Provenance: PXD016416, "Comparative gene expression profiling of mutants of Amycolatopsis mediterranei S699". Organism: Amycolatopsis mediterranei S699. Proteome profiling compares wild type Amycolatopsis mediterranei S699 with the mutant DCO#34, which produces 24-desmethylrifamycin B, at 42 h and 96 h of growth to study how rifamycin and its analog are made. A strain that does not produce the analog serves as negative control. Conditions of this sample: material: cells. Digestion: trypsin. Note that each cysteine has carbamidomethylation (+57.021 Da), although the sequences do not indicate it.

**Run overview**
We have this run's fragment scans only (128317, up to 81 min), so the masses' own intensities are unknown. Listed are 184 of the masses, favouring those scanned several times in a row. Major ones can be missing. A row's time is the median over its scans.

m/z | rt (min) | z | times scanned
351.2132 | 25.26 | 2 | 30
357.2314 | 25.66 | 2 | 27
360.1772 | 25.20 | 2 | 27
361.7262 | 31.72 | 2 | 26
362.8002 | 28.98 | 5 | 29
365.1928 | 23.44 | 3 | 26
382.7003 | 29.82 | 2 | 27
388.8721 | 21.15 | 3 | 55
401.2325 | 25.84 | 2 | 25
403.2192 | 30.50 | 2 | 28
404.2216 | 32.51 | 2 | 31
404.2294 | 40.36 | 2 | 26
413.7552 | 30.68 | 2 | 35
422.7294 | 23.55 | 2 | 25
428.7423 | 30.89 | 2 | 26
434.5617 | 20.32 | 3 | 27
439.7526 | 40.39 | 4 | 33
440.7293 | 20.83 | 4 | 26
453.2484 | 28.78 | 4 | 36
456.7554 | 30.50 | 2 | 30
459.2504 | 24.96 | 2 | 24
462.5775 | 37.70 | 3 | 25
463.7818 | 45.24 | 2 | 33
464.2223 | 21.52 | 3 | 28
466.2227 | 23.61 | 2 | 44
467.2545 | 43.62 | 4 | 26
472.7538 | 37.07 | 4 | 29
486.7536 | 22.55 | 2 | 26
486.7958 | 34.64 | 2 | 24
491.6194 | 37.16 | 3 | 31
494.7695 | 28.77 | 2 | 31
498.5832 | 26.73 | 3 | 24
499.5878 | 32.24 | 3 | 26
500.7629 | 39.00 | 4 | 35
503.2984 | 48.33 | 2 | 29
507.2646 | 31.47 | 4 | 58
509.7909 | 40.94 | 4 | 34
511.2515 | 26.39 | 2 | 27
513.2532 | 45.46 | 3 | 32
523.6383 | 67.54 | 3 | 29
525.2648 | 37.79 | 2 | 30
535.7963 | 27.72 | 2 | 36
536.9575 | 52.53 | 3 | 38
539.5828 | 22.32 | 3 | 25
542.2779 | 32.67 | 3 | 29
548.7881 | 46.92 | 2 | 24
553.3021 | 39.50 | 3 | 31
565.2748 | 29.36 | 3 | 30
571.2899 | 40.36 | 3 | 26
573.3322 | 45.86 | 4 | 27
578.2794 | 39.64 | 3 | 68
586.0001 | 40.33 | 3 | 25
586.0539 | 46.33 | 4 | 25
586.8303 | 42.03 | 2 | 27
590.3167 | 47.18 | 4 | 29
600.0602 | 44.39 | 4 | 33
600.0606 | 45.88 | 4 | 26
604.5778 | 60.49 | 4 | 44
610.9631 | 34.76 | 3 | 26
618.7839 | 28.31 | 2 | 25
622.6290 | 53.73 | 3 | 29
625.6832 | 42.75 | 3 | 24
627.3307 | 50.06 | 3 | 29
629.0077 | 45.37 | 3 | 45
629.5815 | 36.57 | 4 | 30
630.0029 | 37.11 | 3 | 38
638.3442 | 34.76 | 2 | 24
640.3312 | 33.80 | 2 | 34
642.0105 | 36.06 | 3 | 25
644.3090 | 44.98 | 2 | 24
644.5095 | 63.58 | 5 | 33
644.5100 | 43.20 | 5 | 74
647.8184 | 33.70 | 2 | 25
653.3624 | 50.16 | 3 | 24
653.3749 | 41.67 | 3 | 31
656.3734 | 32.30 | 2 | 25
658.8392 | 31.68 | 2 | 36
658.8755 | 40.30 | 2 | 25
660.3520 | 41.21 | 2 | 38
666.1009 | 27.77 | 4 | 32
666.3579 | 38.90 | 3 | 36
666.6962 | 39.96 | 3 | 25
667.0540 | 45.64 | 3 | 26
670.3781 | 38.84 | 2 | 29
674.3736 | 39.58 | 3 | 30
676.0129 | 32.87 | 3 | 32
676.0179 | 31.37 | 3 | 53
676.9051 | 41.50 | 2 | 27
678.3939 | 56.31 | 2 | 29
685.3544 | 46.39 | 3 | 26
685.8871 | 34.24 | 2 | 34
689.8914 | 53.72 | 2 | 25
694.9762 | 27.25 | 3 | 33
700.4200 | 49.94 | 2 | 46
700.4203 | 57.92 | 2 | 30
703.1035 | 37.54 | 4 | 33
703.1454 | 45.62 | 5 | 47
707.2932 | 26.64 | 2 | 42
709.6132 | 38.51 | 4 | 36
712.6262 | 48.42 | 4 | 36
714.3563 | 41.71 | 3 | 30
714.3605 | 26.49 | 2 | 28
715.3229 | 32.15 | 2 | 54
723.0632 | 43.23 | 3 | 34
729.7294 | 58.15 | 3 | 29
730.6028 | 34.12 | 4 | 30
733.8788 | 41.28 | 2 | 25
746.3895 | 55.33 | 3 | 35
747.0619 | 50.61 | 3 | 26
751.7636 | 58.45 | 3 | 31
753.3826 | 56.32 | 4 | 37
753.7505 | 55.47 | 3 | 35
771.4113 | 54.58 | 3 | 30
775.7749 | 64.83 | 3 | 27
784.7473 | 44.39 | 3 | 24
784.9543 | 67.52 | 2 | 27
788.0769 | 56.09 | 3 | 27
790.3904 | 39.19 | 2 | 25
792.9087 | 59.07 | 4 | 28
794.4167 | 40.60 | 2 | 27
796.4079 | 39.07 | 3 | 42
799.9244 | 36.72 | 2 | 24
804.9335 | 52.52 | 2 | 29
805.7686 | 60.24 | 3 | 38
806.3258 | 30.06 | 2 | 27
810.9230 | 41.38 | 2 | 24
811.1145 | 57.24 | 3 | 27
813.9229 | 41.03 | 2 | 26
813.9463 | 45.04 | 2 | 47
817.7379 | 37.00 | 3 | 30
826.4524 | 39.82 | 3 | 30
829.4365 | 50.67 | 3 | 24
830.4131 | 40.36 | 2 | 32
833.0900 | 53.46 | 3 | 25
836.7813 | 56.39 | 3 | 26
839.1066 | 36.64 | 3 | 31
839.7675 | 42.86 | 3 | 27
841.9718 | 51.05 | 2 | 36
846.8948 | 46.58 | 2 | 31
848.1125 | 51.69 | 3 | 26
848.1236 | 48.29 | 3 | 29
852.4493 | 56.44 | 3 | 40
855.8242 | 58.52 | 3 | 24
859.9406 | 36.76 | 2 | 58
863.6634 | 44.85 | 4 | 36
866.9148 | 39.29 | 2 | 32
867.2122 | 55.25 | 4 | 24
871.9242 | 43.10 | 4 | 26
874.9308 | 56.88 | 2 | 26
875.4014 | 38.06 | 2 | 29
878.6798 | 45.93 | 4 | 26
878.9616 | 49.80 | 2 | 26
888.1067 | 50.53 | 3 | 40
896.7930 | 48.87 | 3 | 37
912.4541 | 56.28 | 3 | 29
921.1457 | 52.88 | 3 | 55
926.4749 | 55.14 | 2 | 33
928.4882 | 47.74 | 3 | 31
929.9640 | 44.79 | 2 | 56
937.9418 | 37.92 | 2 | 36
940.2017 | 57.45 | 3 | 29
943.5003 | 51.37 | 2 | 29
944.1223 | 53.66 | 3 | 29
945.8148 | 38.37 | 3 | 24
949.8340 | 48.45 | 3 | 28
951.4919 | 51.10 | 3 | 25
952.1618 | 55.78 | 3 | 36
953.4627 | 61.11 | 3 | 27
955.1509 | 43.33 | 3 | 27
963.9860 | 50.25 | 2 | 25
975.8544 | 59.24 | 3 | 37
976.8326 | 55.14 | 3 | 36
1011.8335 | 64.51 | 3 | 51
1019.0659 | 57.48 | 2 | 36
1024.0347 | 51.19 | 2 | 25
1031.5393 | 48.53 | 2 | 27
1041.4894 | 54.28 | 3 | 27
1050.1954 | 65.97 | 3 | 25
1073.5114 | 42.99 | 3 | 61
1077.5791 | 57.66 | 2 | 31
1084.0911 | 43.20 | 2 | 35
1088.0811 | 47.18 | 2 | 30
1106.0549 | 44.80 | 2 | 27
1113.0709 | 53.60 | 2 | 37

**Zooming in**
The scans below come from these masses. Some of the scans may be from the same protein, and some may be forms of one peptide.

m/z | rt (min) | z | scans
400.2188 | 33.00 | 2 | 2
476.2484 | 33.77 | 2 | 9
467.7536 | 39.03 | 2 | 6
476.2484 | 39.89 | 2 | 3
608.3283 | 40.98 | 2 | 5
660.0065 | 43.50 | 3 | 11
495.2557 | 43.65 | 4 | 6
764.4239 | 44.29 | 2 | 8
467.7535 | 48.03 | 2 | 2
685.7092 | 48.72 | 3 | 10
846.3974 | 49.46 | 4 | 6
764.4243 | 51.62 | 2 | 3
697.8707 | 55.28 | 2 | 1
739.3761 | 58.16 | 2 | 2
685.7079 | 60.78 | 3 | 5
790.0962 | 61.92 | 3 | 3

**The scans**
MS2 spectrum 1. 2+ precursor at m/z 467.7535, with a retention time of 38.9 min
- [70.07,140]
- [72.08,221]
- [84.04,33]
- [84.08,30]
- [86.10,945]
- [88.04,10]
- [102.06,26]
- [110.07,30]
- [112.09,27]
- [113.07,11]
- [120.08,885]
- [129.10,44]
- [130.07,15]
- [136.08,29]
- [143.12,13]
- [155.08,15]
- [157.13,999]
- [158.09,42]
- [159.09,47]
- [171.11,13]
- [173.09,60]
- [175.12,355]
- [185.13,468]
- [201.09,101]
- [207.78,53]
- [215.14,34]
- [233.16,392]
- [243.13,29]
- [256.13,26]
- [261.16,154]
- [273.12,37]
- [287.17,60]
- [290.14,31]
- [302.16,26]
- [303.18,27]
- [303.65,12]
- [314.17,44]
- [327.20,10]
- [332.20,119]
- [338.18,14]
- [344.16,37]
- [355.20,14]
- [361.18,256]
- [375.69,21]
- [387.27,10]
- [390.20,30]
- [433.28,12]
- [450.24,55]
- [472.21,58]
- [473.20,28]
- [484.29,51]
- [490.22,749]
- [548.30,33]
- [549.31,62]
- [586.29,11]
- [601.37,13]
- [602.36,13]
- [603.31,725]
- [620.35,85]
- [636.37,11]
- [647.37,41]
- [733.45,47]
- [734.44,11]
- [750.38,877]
Peptide call: ALFLEADR - almost certain
From: Peptidase M16 (RAM_05840, A0A9R0U6M0)
Peak labels: a_2 = 157.13, L/I immonium = 86.10, F immonium = 120.08, y_6 = 750.38, y_4 = 490.22, y_5 = 603.31, b_2 = 185.13, internal LF-CO = 233.16, y_1 = 175.12, y_3 = 361.18, internal LF = 261.16, b_3 = 332.20, internal EA = 201.09, internal EA-CO = 173.09, y_4-H2O = 472.21, internal LEA = 314.17, y_1-NH3 = 158.09, y_3-NH3 = 344.16, y_2-NH3 = 273.12, internal LE-CO = 215.14, E-H2O immonium = 84.04, y_2 = 290.14, internal FLE = 390.20, internal LE = 243.13, y_4-NH3 = 473.20, R-NH3 immonium = 112.09, E immonium = 102.06, y_5²⁺ = 302.16, y_6²⁺ = 375.69, y_5-NH3 = 586.29, D immonium = 88.04

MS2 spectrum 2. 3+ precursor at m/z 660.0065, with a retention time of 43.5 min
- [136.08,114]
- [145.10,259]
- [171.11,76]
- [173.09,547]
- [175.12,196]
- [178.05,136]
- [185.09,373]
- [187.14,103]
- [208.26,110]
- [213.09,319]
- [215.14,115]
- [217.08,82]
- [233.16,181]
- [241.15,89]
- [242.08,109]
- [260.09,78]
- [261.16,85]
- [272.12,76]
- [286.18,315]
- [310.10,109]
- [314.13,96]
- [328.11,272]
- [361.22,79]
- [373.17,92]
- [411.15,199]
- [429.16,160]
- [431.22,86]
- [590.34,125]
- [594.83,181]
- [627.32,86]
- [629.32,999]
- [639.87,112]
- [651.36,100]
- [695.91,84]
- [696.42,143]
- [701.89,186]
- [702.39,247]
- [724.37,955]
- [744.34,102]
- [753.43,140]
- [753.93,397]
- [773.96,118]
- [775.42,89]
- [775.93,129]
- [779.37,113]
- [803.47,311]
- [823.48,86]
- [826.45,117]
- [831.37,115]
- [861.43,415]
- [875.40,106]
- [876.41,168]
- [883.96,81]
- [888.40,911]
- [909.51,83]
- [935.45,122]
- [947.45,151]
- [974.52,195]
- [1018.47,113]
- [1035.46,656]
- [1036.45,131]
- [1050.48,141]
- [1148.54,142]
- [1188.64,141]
Peptide call: DPDTFTITLIHPHEVSR - almost certain
From: Peptidase M16 (RAM_05840, A0A9R0U6M0)
Peak labels: y_6 = 724.37, y_7 = 861.43, a_2 = 185.09, b_2 = 213.09, b_3 = 328.11, y_12²⁺+i = 702.39, b_4-H2O = 411.15, y_1 = 175.12, y_8 = 974.52, y_12²⁺ = 701.89, y_10²⁺ = 594.83, b_4 = 429.16, y_10 = 1188.64, y_13²⁺+i = 775.93, b_3-H2O = 310.10, y_11²⁺ = 651.36, internal PDT = 314.13, y_13²⁺ = 775.42, y_7²⁺ = 431.22, y_5 = 627.32, y_3 = 361.22

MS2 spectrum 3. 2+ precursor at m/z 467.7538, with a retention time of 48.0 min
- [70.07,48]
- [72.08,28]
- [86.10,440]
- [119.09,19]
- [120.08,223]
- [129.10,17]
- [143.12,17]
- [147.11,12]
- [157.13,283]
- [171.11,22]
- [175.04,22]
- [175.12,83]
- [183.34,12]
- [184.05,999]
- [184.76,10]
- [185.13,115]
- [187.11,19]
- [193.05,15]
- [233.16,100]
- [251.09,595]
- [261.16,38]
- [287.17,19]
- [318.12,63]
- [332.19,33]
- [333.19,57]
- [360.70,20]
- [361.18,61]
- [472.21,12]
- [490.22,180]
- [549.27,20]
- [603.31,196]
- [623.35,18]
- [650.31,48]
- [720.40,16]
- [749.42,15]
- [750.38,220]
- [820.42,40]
Same precursor as scan 1, but 9 min later. Recurring here: that scan's b_2, b_3, y_1, y_3, y_4, y_5 and y_6.
Peptide call: ALFLEADR - almost certain
From: Peptidase M16 (RAM_05840, A0A9R0U6M0)
Peak labels: L/I immonium = 86.10, a_2 = 157.13, F immonium = 120.08, y_6 = 750.38, y_5 = 603.31, y_4 = 490.22, b_2 = 185.13, internal LF-CO = 233.16, y_1 = 175.12, y_3 = 361.18, internal LF = 261.16, b_3 = 332.19, y_4-H2O = 472.21

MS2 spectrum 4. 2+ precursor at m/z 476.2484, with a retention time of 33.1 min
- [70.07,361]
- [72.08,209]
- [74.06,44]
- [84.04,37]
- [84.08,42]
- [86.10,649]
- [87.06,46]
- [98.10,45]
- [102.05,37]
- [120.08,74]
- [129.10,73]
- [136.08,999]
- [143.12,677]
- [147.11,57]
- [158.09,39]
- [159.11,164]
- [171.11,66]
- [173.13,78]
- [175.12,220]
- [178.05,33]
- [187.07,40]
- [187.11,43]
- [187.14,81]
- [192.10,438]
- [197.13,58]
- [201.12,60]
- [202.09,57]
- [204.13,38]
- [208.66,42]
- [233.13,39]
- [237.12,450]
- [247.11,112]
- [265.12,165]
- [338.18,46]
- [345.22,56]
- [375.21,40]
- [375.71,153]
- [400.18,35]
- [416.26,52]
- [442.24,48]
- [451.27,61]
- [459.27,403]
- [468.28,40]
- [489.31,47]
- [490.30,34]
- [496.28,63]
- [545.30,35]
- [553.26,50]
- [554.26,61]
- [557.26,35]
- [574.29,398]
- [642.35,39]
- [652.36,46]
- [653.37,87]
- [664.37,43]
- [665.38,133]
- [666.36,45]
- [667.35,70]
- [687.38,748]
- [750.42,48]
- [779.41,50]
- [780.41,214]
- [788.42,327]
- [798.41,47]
Peptide call: YTLDNGLR - almost certain
From: Peptidase M16 (RAM_05840, A0A9R0U6M0)
Peak labels: Y immonium = 136.08, y_6 = 687.38, internal GL-CO = 143.12, L/I immonium = 86.10, a_2 = 237.12, y_4 = 459.27, y_5 = 574.29, y_7 = 788.42, y_1 = 175.12, b_2 = 265.12, b_2-H2O = 247.11, internal GL = 171.11, y_3 = 345.22, y_4-NH3 = 442.24, N immonium = 87.06, T immonium = 74.06, y_1-NH3 = 158.09, y_5-NH3 = 557.26, internal LDNG = 400.18

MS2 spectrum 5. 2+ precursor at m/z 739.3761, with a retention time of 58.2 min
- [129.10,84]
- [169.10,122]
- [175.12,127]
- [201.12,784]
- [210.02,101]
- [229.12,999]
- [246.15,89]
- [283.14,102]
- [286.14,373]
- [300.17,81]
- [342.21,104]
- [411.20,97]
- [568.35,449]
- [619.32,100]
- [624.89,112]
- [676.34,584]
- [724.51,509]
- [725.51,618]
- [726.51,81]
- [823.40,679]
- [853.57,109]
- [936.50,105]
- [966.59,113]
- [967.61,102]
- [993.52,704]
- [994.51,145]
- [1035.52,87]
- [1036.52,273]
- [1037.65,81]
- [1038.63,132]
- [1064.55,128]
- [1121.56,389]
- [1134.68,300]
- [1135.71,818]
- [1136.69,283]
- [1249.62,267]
Peptide call: DIGAGAGLFGPFEAR - almost certain
From: Peptidase M16 (RAM_05840, A0A9R0U6M0)
Peak labels: b_2 = 229.12, a_2 = 201.12, y_9 = 993.52, y_7 = 823.40, y_6 = 676.34, y_11 = 1121.56, b_3 = 286.14, y_13 = 1249.62, y_10 = 1064.55, y_1 = 175.12, y_8 = 936.50, y_5 = 619.32, y_2 = 246.15

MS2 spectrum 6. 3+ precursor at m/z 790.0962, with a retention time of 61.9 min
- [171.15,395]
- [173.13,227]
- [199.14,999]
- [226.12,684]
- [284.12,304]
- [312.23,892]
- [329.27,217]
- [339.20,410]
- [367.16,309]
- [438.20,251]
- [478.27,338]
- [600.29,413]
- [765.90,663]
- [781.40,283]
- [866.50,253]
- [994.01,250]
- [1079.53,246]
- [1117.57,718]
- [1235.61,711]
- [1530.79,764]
Peptide call: VVLAPDATAPVVGVSVHYDVGFR - highly likely
From: Peptidase M16 (RAM_05840, A0A9R0U6M0)
Peak labels: b_2 = 199.14, b_3 = 312.23, y_14 = 1530.79, y_11 = 1235.61, y_14²⁺ = 765.90, a_2 = 171.15, y_4 = 478.27, internal APD = 284.12, y_9 = 1079.53

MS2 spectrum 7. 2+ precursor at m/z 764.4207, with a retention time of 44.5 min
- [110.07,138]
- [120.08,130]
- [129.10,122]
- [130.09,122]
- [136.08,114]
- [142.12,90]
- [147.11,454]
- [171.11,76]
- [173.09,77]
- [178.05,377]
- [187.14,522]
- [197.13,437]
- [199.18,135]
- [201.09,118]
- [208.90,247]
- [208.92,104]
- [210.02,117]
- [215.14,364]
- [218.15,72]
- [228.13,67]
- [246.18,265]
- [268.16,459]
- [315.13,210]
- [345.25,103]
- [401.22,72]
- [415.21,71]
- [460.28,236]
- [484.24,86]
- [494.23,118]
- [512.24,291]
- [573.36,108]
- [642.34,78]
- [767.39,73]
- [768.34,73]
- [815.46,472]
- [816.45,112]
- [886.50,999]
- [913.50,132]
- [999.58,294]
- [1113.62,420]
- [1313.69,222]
Peptide call: LTAENLANQIDVVK - almost certain
From: Peptidase M16 (RAM_05840, A0A9R0U6M0)
Peak labels: y_8 = 886.50, a_2 = 187.14, y_7 = 815.46, b_3-H2O = 268.16, y_1 = 147.11, b_2-H2O = 197.13, y_10 = 1113.62, b_2 = 215.14, y_9 = 999.58, b_5-NH3 = 512.24, y_2 = 246.18, y_4 = 460.28, y_12 = 1313.69, internal AEN = 315.13, y_1-H2O = 129.10, y_1-NH3 = 130.09, internal AE = 201.09, y_5 = 573.36, y_3 = 345.25, b_6 = 642.34, internal TA = 173.09, b_4 = 415.21, internal NL = 228.13

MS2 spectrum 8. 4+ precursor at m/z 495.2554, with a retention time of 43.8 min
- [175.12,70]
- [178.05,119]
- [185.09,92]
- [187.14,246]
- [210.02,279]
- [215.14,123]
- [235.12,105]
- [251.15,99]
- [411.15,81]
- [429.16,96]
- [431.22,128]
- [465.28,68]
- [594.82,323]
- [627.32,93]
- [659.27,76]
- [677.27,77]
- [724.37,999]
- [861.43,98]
The same neutral mass as scan 2, at another charge and at about the same time. The peaks in common include that scan's b_4, y_1, y_5, y_6, y_7, y_7²⁺ and y_10²⁺.
Peptide call: DPDTFTITLIHPHEVSR - highly likely
From: Peptidase M16 (RAM_05840, A0A9R0U6M0)
Peak labels: y_6 = 724.37, y_10²⁺ = 594.82, internal TI-CO = 187.14, y_7²⁺ = 431.22, internal TI = 215.14, internal HP = 235.12, internal IH = 251.15, y_7 = 861.43, b_4 = 429.16, y_5 = 627.32, a_2 = 185.09, b_4-H2O = 411.15, b_6 = 677.27, b_6-H2O = 659.27, y_1 = 175.12, internal TLIH = 465.28

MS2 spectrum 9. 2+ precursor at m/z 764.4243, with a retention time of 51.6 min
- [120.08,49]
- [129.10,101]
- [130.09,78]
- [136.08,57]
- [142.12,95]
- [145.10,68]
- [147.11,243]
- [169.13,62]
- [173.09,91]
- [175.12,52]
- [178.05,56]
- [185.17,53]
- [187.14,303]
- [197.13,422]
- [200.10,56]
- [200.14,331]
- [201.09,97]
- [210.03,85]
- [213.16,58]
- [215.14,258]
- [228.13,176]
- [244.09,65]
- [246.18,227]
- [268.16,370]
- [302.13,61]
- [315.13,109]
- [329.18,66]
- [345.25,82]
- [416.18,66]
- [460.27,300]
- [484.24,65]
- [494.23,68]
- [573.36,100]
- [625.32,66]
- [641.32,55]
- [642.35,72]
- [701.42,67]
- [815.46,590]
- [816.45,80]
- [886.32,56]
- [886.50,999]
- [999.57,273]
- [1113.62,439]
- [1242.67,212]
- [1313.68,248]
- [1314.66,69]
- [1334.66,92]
The same precursor as scan 7, but 7 min later. Recurring here: that scan's y_2, y_3, y_4, y_5, y_7, y_8, y_9 and y_10.
Peptide call: LTAENLANQIDVVK - almost certain
From: Peptidase M16 (RAM_05840, A0A9R0U6M0)
Peak labels: y_8 = 886.50, y_7 = 815.46, y_10 = 1113.62, b_2-H2O = 197.13, b_3-H2O = 268.16, internal NL-CO = 200.14, a_2 = 187.14, y_4 = 460.27, y_9 = 999.57, b_2 = 215.14, y_1 = 147.11, y_2 = 246.18, y_11 = 1242.67, internal NL = 228.13, internal AEN = 315.13, y_1-H2O = 129.10, y_5 = 573.36, internal AE = 201.09, internal TA = 173.09, y_3 = 345.25, y_1-NH3 = 130.09, b_6 = 642.35, internal TA-CO = 145.10, y_6 = 701.42, internal TAEN = 416.18, b_6-NH3 = 625.32, internal EN = 244.09, internal TAE = 302.13

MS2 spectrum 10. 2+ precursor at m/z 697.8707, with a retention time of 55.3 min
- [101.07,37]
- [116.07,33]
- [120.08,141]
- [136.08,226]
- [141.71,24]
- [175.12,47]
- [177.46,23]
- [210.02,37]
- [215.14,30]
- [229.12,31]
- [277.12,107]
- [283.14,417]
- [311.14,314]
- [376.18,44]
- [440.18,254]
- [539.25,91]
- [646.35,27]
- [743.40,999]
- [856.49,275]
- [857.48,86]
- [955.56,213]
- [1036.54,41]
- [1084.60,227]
Peptide call: YFEVLPSAALER - almost certain
From: Peptidase M16 (RAM_05840, A0A9R0U6M0)
Peak labels: y_7 = 743.40, a_2 = 283.14, b_2 = 311.14, y_8 = 856.49, b_3 = 440.18, y_10 = 1084.60, Y immonium = 136.08, y_9 = 955.56, F immonium = 120.08, internal FE = 277.12, b_4 = 539.25, y_1 = 175.12, internal FEV = 376.18, internal EV = 229.12, y_6 = 646.35

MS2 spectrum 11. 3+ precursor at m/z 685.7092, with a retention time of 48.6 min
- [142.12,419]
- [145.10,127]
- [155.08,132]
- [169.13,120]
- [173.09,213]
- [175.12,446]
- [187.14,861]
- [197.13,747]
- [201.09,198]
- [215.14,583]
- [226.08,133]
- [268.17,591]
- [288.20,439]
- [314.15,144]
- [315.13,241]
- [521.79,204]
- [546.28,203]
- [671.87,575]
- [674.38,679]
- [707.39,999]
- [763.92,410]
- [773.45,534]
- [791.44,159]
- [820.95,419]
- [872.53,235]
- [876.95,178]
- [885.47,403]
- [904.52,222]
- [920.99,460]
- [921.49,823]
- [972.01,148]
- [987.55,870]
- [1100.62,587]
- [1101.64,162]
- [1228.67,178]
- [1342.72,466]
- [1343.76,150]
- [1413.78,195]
Against scan 9, the neutral mass is about 527.27 Da heavier. Recurring here: scan 9's b_2. Moved by the same mass: that scan's y_1 to 674.38 (y_5 here), y_2 to 773.45 (y_6 here), y_3 to 872.53 (y_7 here), y_4 to 987.55 (y_8 here), y_5 to 1100.62 (y_9 here).
Peptide call: LTAENLANQIDVVKEEIR - almost certain
From: Peptidase M16 (RAM_05840, A0A9R0U6M0)
Peak labels: y_12²⁺ = 707.39, y_8 = 987.55, a_2 = 187.14, y_16²⁺+i = 921.49, b_2-H2O = 197.13, y_5 = 674.38, b_3-H2O = 268.17, y_9 = 1100.62, b_2 = 215.14, y_11²⁺ = 671.87, y_6 = 773.45, y_11 = 1342.72, y_16²⁺ = 920.99, y_1 = 175.12, y_2 = 288.20, y_14²⁺ = 820.95, y_13²⁺ = 763.92, y_15²⁺ = 885.47, internal AEN = 315.13, y_7 = 872.53, internal TA = 173.09, y_4 = 546.28, internal AE = 201.09, y_12 = 1413.78, y_15-NH3²⁺ = 876.95, y_10 = 1228.67, internal ANQ = 314.15, internal TA-H2O = 155.08, internal TA-CO = 145.10

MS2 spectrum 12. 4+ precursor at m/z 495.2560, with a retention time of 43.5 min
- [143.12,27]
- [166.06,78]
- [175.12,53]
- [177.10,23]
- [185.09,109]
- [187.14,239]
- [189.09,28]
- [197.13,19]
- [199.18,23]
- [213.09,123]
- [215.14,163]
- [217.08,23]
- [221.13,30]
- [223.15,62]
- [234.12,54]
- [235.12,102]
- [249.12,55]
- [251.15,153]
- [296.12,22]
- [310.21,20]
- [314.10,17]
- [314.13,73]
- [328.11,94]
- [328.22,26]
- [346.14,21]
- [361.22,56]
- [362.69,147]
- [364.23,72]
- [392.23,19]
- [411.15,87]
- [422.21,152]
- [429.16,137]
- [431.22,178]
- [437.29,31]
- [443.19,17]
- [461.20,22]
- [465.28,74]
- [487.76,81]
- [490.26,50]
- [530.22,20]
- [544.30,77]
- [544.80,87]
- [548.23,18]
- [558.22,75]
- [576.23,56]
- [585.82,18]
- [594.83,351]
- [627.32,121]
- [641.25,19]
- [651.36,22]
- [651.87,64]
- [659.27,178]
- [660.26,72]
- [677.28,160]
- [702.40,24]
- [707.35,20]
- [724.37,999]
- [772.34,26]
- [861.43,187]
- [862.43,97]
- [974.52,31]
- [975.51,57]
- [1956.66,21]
Same precursor as scan 8 and at about the same time. Shared peaks include that scan's b_4, b_6, y_1, y_5, y_6, y_7, y_7²⁺ and y_10²⁺.
Peptide call: DPDTFTITLIHPHEVSR - almost certain
From: Peptidase M16 (RAM_05840, A0A9R0U6M0)
Peak labels: y_6 = 724.37, y_10²⁺ = 594.83, internal TI-CO = 187.14, y_7 = 861.43, y_7²⁺ = 431.22, b_6-H2O = 659.27, internal TI = 215.14, b_6 = 677.28, internal IH = 251.15, y_7-H2O²⁺ = 422.21, y_6²⁺ = 362.69, b_4 = 429.16, b_2 = 213.09, y_5 = 627.32, a_2 = 185.09, internal HP = 235.12, b_3 = 328.11, y_9²⁺+i = 544.80, b_4-H2O = 411.15, y_8²⁺ = 487.76, y_9²⁺ = 544.30, b_5-H2O = 558.22, internal TLIH = 465.28, internal PDT = 314.13, internal LIH = 364.23, internal IH-CO = 223.15, y_3 = 361.22, b_5 = 576.23, internal TF = 249.12, y_1 = 175.12, y_4 = 490.26, y_8 = 974.52, internal TF-CO = 221.13, internal DT-CO = 189.09, internal ITL = 328.22, b_7-H2O = 772.34, internal DT = 217.08, internal PDTF = 461.20, y_11²⁺ = 651.36, internal PDT-H2O = 296.12, y_6-NH3 = 707.35, internal ITL-H2O = 310.21, internal TI-H2O = 197.13, y_10-H2O²⁺ = 585.82, a_5 = 548.23

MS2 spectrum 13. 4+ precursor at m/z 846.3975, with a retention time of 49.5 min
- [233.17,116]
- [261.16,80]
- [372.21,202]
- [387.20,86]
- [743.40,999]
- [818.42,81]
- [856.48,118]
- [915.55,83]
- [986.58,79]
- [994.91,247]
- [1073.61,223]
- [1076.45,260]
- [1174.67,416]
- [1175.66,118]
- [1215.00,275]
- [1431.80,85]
Peptide call: HVQSSGGTFNGSTHPDYTDYFEVLPSAALER - about even
From: Peptidase M16 (RAM_05840, A0A9R0U6M0), if the peptide is right
Peak labels: y_7 = 743.40, b_20²⁺ = 1076.45, b_19²⁺ = 994.91, y_7²⁺ = 372.21, y_8 = 856.48

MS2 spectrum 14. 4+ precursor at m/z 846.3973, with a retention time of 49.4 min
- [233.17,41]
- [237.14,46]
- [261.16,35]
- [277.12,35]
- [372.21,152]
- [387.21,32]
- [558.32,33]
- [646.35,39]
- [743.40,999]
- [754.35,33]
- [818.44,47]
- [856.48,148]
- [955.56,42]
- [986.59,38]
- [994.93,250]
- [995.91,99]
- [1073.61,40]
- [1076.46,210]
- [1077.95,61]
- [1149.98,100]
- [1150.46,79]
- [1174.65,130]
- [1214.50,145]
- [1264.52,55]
Relative to scan 10, the neutral mass is about 1987.83 Da heavier. The peaks in common include that scan's y_6, y_7, y_8 and y_9.
Peptide call: HVQSSGGTFNGSTHPDYTDYFEVLPSAALER - highly likely
From: Peptidase M16 (RAM_05840, A0A9R0U6M0)
Peak labels: y_7 = 743.40, b_19²⁺ = 994.93, b_20²⁺ = 1076.46, y_7²⁺ = 372.21, y_8 = 856.48, b_22²⁺ = 1214.50, b_21²⁺ = 1149.98, b_2 = 237.14, y_9 = 955.56, y_6 = 646.35, internal FE = 277.12, b_8 = 754.35

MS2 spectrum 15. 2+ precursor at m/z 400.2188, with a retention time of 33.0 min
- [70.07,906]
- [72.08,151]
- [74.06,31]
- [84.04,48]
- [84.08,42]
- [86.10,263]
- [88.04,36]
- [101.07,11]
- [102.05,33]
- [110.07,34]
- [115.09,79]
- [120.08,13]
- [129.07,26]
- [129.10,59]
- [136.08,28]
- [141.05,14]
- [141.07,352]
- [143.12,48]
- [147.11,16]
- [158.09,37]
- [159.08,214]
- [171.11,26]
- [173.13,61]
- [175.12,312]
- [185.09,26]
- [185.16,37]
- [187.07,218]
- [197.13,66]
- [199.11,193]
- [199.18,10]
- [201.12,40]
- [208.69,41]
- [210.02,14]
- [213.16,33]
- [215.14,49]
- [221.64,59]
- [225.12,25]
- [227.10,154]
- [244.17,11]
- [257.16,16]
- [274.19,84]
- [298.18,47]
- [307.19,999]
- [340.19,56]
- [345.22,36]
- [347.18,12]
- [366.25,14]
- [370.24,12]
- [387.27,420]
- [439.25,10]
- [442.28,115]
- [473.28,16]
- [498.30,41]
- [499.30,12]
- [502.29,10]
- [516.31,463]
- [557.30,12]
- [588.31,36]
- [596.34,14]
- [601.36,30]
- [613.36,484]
Peptide call: ADPELVR - almost certain
From: Peptidase M16 (RAM_05840, A0A9R0U6M0)
Peak labels: y_5²⁺ = 307.19, P immonium = 70.07, y_5 = 613.36, y_4 = 516.31, y_3 = 387.27, y_1 = 175.12, L/I immonium = 86.10, b_2 = 187.07, a_2 = 159.08, internal PE-CO = 199.11, internal PE = 227.10, V immonium = 72.08, y_2 = 274.19, internal PEL = 340.19, E-H2O immonium = 84.04, y_5-H2O²⁺ = 298.18, y_4-H2O = 498.30, y_1-NH3 = 158.09, internal LV-CO = 185.16, D immonium = 88.04, internal LV = 213.16, E immonium = 102.05, y_2-NH3 = 257.16, y_5-NH3 = 596.34, y_3-NH3 = 370.24

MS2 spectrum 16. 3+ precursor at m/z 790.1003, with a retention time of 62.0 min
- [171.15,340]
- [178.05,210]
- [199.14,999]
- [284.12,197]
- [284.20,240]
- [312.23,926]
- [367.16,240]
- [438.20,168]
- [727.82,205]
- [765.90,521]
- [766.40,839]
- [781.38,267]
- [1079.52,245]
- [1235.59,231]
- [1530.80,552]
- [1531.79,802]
Same precursor as scan 6 and at about the same time. Recurring here: that scan's b_2, b_3, y_9, y_14 and y_14²⁺.
Peptide call: VVLAPDATAPVVGVSVHYDVGFR - about even
From: Peptidase M16 (RAM_05840, A0A9R0U6M0), if the peptide is right
Peak labels: b_2 = 199.14, b_3 = 312.23, y_14²⁺+i = 766.40, y_14 = 1530.80, y_14²⁺ = 765.90, a_2 = 171.15, y_9 = 1079.52, internal VLA = 284.20, internal APD = 284.12

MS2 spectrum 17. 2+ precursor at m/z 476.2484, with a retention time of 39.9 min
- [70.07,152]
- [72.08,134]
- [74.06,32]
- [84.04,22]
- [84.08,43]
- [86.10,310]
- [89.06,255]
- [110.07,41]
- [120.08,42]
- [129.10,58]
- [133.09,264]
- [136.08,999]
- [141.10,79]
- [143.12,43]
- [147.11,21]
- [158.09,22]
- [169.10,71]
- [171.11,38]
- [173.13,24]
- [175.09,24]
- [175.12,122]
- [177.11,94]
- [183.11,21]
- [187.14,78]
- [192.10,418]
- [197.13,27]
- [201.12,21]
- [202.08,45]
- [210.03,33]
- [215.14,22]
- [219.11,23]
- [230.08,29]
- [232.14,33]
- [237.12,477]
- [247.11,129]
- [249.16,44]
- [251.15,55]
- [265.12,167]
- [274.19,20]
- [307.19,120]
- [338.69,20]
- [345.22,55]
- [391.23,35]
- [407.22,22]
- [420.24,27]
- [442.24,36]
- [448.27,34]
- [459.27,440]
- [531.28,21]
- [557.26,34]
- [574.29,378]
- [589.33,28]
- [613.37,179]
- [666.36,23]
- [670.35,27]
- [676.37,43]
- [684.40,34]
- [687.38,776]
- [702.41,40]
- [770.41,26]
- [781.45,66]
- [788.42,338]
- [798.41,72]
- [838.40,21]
The same precursor as scan 4, but 7 min later. Recurring here: that scan's b_2, y_1, y_3, y_4, y_5, y_6 and y_7.
Peptide call: YTLDNGLR - almost certain
From: Peptidase M16 (RAM_05840, A0A9R0U6M0)
Peak labels: Y immonium = 136.08, y_6 = 687.38, a_2 = 237.12, y_4 = 459.27, y_5 = 574.29, y_7 = 788.42, L/I immonium = 86.10, b_2 = 265.12, b_2-H2O = 247.11, y_1 = 175.12, internal TL-CO = 187.14, y_3 = 345.22, internal GL-CO = 143.12, internal GL = 171.11, y_4-NH3 = 442.24, y_5-NH3 = 557.26, T immonium = 74.06, y_6-NH3 = 670.35, internal TL-H2O = 197.13, y_7-H2O = 770.41, y_1-NH3 = 158.09, internal TL = 215.14

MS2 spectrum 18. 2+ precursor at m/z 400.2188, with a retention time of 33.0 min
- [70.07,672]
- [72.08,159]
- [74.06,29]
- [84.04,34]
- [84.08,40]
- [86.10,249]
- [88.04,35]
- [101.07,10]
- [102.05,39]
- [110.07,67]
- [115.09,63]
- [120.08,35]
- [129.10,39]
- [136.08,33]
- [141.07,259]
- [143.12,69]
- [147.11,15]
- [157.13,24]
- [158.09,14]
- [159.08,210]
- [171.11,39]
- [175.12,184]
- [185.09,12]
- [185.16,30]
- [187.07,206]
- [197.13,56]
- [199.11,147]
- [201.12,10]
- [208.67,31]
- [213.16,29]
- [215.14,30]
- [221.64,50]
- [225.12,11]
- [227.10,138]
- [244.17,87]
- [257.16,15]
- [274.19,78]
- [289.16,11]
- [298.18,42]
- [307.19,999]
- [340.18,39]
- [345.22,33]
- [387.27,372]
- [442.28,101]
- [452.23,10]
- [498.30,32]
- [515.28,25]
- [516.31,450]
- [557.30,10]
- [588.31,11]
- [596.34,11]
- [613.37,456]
The same precursor as scan 15 and at about the same time. Shared peaks include that scan's b_2, y_1, y_2, y_3, y_4, y_5 and y_5²⁺.
Peptide call: ADPELVR - almost certain
From: Peptidase M16 (RAM_05840, A0A9R0U6M0)
Peak labels: y_5²⁺ = 307.19, P immonium = 70.07, y_5 = 613.37, y_4 = 516.31, y_3 = 387.27, L/I immonium = 86.10, a_2 = 159.08, b_2 = 187.07, y_1 = 175.12, V immonium = 72.08, internal PE-CO = 199.11, internal PE = 227.10, y_2 = 274.19, y_5-H2O²⁺ = 298.18, E immonium = 102.05, internal PEL = 340.18, D immonium = 88.04, E-H2O immonium = 84.04, y_4-H2O = 498.30, internal LV-CO = 185.16, internal LV = 213.16, y_2-NH3 = 257.16, y_1-NH3 = 158.09, y_5-NH3 = 596.34

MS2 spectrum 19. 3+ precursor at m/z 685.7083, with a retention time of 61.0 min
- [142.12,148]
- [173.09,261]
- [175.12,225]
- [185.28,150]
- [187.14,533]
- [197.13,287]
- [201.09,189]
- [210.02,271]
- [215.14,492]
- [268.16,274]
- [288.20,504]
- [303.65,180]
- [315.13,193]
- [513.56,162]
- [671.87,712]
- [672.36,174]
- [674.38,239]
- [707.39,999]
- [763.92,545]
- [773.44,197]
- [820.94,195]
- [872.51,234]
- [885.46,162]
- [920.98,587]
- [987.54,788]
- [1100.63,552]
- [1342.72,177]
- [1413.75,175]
Same precursor as scan 11, but 12 min later. Shared peaks include that scan's y_11, y_11²⁺, y_12, y_12²⁺, y_13²⁺, y_14²⁺, y_15²⁺ and y_16²⁺.
Peptide call: LTAENLANQIDVVKEEIR - almost certain
From: Peptidase M16 (RAM_05840, A0A9R0U6M0)
Peak labels: y_12²⁺ = 707.39, y_8 = 987.54, y_11²⁺ = 671.87, y_16²⁺ = 920.98, y_9 = 1100.63, y_13²⁺ = 763.92, a_2 = 187.14, y_2 = 288.20, b_2 = 215.14, b_2-H2O = 197.13, b_3-H2O = 268.16, internal TA = 173.09, y_5 = 674.38, y_7 = 872.51, y_1 = 175.12, y_6 = 773.44, y_14²⁺ = 820.94, internal AEN = 315.13, internal AE = 201.09, y_11 = 1342.72, y_12 = 1413.75, y_15²⁺ = 885.46

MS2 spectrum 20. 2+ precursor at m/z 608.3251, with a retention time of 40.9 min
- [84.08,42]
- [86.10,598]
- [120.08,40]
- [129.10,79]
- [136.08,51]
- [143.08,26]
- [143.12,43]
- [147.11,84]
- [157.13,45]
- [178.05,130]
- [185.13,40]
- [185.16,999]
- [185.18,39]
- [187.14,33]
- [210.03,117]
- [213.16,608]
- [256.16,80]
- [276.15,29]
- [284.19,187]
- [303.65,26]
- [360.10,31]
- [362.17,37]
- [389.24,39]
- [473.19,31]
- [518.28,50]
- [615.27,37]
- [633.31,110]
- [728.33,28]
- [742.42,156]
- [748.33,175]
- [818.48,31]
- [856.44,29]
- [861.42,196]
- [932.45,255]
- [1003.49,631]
Peptide call: VLAALDDELEK - almost certain
From: Peptidase M16 (RAM_05840, A0A9R0U6M0)
Peak labels: a_2 = 185.16, y_9 = 1003.49, b_2 = 213.16, L/I immonium = 86.10, y_8 = 932.45, y_7 = 861.42, b_3 = 284.19, y_6 = 748.33, y_5 = 633.31, y_1 = 147.11, internal LAA = 256.16, y_1-H2O = 129.10, y_4 = 518.28, internal LA-CO = 157.13, K-NH3 immonium = 84.08, internal LA = 185.13, y_3 = 389.24, internal DDE = 360.10, internal LDDE = 473.19, y_2 = 276.15, internal AA = 143.08

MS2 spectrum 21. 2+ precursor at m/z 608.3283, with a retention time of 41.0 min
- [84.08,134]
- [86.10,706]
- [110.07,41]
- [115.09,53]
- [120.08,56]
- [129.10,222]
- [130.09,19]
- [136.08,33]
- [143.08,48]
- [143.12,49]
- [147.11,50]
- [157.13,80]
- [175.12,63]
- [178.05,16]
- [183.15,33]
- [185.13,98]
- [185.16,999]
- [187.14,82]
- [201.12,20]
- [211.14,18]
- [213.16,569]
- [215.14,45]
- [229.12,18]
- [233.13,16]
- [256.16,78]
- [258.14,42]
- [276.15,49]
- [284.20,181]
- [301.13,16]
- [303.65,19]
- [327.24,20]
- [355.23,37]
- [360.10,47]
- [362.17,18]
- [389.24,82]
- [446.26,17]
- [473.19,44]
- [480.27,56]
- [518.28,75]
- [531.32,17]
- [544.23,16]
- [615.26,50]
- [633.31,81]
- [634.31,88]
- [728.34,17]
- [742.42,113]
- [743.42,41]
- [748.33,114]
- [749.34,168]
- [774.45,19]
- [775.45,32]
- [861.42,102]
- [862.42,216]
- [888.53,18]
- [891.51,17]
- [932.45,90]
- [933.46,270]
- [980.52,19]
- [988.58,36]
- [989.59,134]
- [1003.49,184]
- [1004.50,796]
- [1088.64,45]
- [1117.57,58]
Same precursor as scan 20 and at about the same time. The peaks in common include that scan's y_2, y_3, y_4, y_5, y_6, y_7, y_8 and y_9.
Peptide call: VLAALDDELEK - almost certain
From: Peptidase M16 (RAM_05840, A0A9R0U6M0)
Peak labels: a_2 = 185.16, L/I immonium = 86.10, b_2 = 213.16, y_1-H2O = 129.10, y_9 = 1003.49, b_3 = 284.20, K-NH3 immonium = 84.08, y_6 = 748.33, y_7 = 861.42, internal LA = 185.13, y_8 = 932.45, y_3 = 389.24, y_5 = 633.31, internal LA-CO = 157.13, internal LAA = 256.16, y_4 = 518.28, internal AA-CO = 115.09, y_1 = 147.11, y_2 = 276.15, internal AA = 143.08, internal DDE = 360.10, internal LDDE = 473.19, y_2-H2O = 258.14, b_4 = 355.23, a_4 = 327.24, internal LD-CO = 201.12, y_1-NH3 = 130.09, internal LD = 229.12

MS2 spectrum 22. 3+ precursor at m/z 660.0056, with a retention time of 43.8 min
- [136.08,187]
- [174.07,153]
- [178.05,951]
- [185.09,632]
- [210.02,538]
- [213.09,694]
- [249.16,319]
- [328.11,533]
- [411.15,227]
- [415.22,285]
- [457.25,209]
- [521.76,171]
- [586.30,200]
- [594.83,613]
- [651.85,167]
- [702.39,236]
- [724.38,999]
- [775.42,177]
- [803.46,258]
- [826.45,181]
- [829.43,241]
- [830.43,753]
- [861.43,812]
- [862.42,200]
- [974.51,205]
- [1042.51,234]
The same neutral mass as scan 12, at another charge and at about the same time. The peaks in common include that scan's b_2, b_3, y_6, y_7, y_8 and y_10²⁺.
Peptide call: DPDTFTITLIHPHEVSR - highly likely
From: Peptidase M16 (RAM_05840, A0A9R0U6M0)
Peak labels: y_6 = 724.38, y_7 = 861.43, b_2 = 213.09, a_2 = 185.09, y_10²⁺ = 594.83, b_3 = 328.11, b_4-H2O = 411.15, y_8 = 974.51, y_10-NH3²⁺ = 586.30, y_13²⁺ = 775.42

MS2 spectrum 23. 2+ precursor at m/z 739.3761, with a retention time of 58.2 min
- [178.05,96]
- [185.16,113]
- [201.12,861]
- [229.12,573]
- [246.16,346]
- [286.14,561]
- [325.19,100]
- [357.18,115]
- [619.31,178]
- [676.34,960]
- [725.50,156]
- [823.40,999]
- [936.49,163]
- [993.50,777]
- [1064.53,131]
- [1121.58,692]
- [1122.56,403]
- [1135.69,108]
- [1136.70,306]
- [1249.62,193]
The same precursor as scan 5 and at about the same time. Recurring here: scan 5's y_5, y_6, y_7, y_8, y_9, y_10, y_11 and y_13.
Peptide call: DIGAGAGLFGPFEAR - almost certain
From: Peptidase M16 (RAM_05840, A0A9R0U6M0)
Peak labels: y_7 = 823.40, y_6 = 676.34, a_2 = 201.12, y_9 = 993.50, y_11 = 1121.58, b_2 = 229.12, b_3 = 286.14, y_2 = 246.16, y_13 = 1249.62, y_5 = 619.31, y_8 = 936.49, y_10 = 1064.53, b_4 = 357.18

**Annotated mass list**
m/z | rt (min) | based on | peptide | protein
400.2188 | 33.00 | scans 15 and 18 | ADPELVR | Peptidase M16 (A0A9R0U6M0)
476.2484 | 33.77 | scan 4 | YTLDNGLR | Peptidase M16 (A0A9R0U6M0)
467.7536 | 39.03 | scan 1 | ALFLEADR | Peptidase M16 (A0A9R0U6M0)
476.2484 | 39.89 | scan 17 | YTLDNGLR | Peptidase M16 (A0A9R0U6M0)
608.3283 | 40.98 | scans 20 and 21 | VLAALDDELEK | Peptidase M16 (A0A9R0U6M0)
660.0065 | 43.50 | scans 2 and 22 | DPDTFTITLIHPHEVSR | Peptidase M16 (A0A9R0U6M0)
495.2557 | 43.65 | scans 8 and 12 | DPDTFTITLIHPHEVSR | Peptidase M16 (A0A9R0U6M0)
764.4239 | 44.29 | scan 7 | LTAENLANQIDVVK | Peptidase M16 (A0A9R0U6M0)
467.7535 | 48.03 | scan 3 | ALFLEADR | Peptidase M16 (A0A9R0U6M0)
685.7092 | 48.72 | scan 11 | LTAENLANQIDVVKEEIR | Peptidase M16 (A0A9R0U6M0)
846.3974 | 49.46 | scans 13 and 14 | HVQSSGGTFNGSTHPDYTDYFEVLPSAALER | Peptidase M16 (A0A9R0U6M0)
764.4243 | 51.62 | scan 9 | LTAENLANQIDVVK | Peptidase M16 (A0A9R0U6M0)
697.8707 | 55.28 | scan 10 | YFEVLPSAALER | Peptidase M16 (A0A9R0U6M0)
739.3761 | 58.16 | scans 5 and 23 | DIGAGAGLFGPFEAR | Peptidase M16 (A0A9R0U6M0)
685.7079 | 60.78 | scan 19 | LTAENLANQIDVVKEEIR | Peptidase M16 (A0A9R0U6M0)
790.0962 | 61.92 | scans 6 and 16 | VVLAPDATAPVVGVSVHYDVGFR | Peptidase M16 (A0A9R0U6M0)

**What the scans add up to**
- Scans 1, 2, 3, 4, 5, 6, 7, 8, 9, 10, 11, 12, 14, 15, 17, 18, 19, 20, 21, 22 and 23: 11 peptides of Peptidase M16 (RAM_05840, A0A9R0U6M0). These scans cover residues 2-39, 71-109, 115-132, 295-326 and 329-339 of its 430 residues. Scans 13 and 16 may belong here too.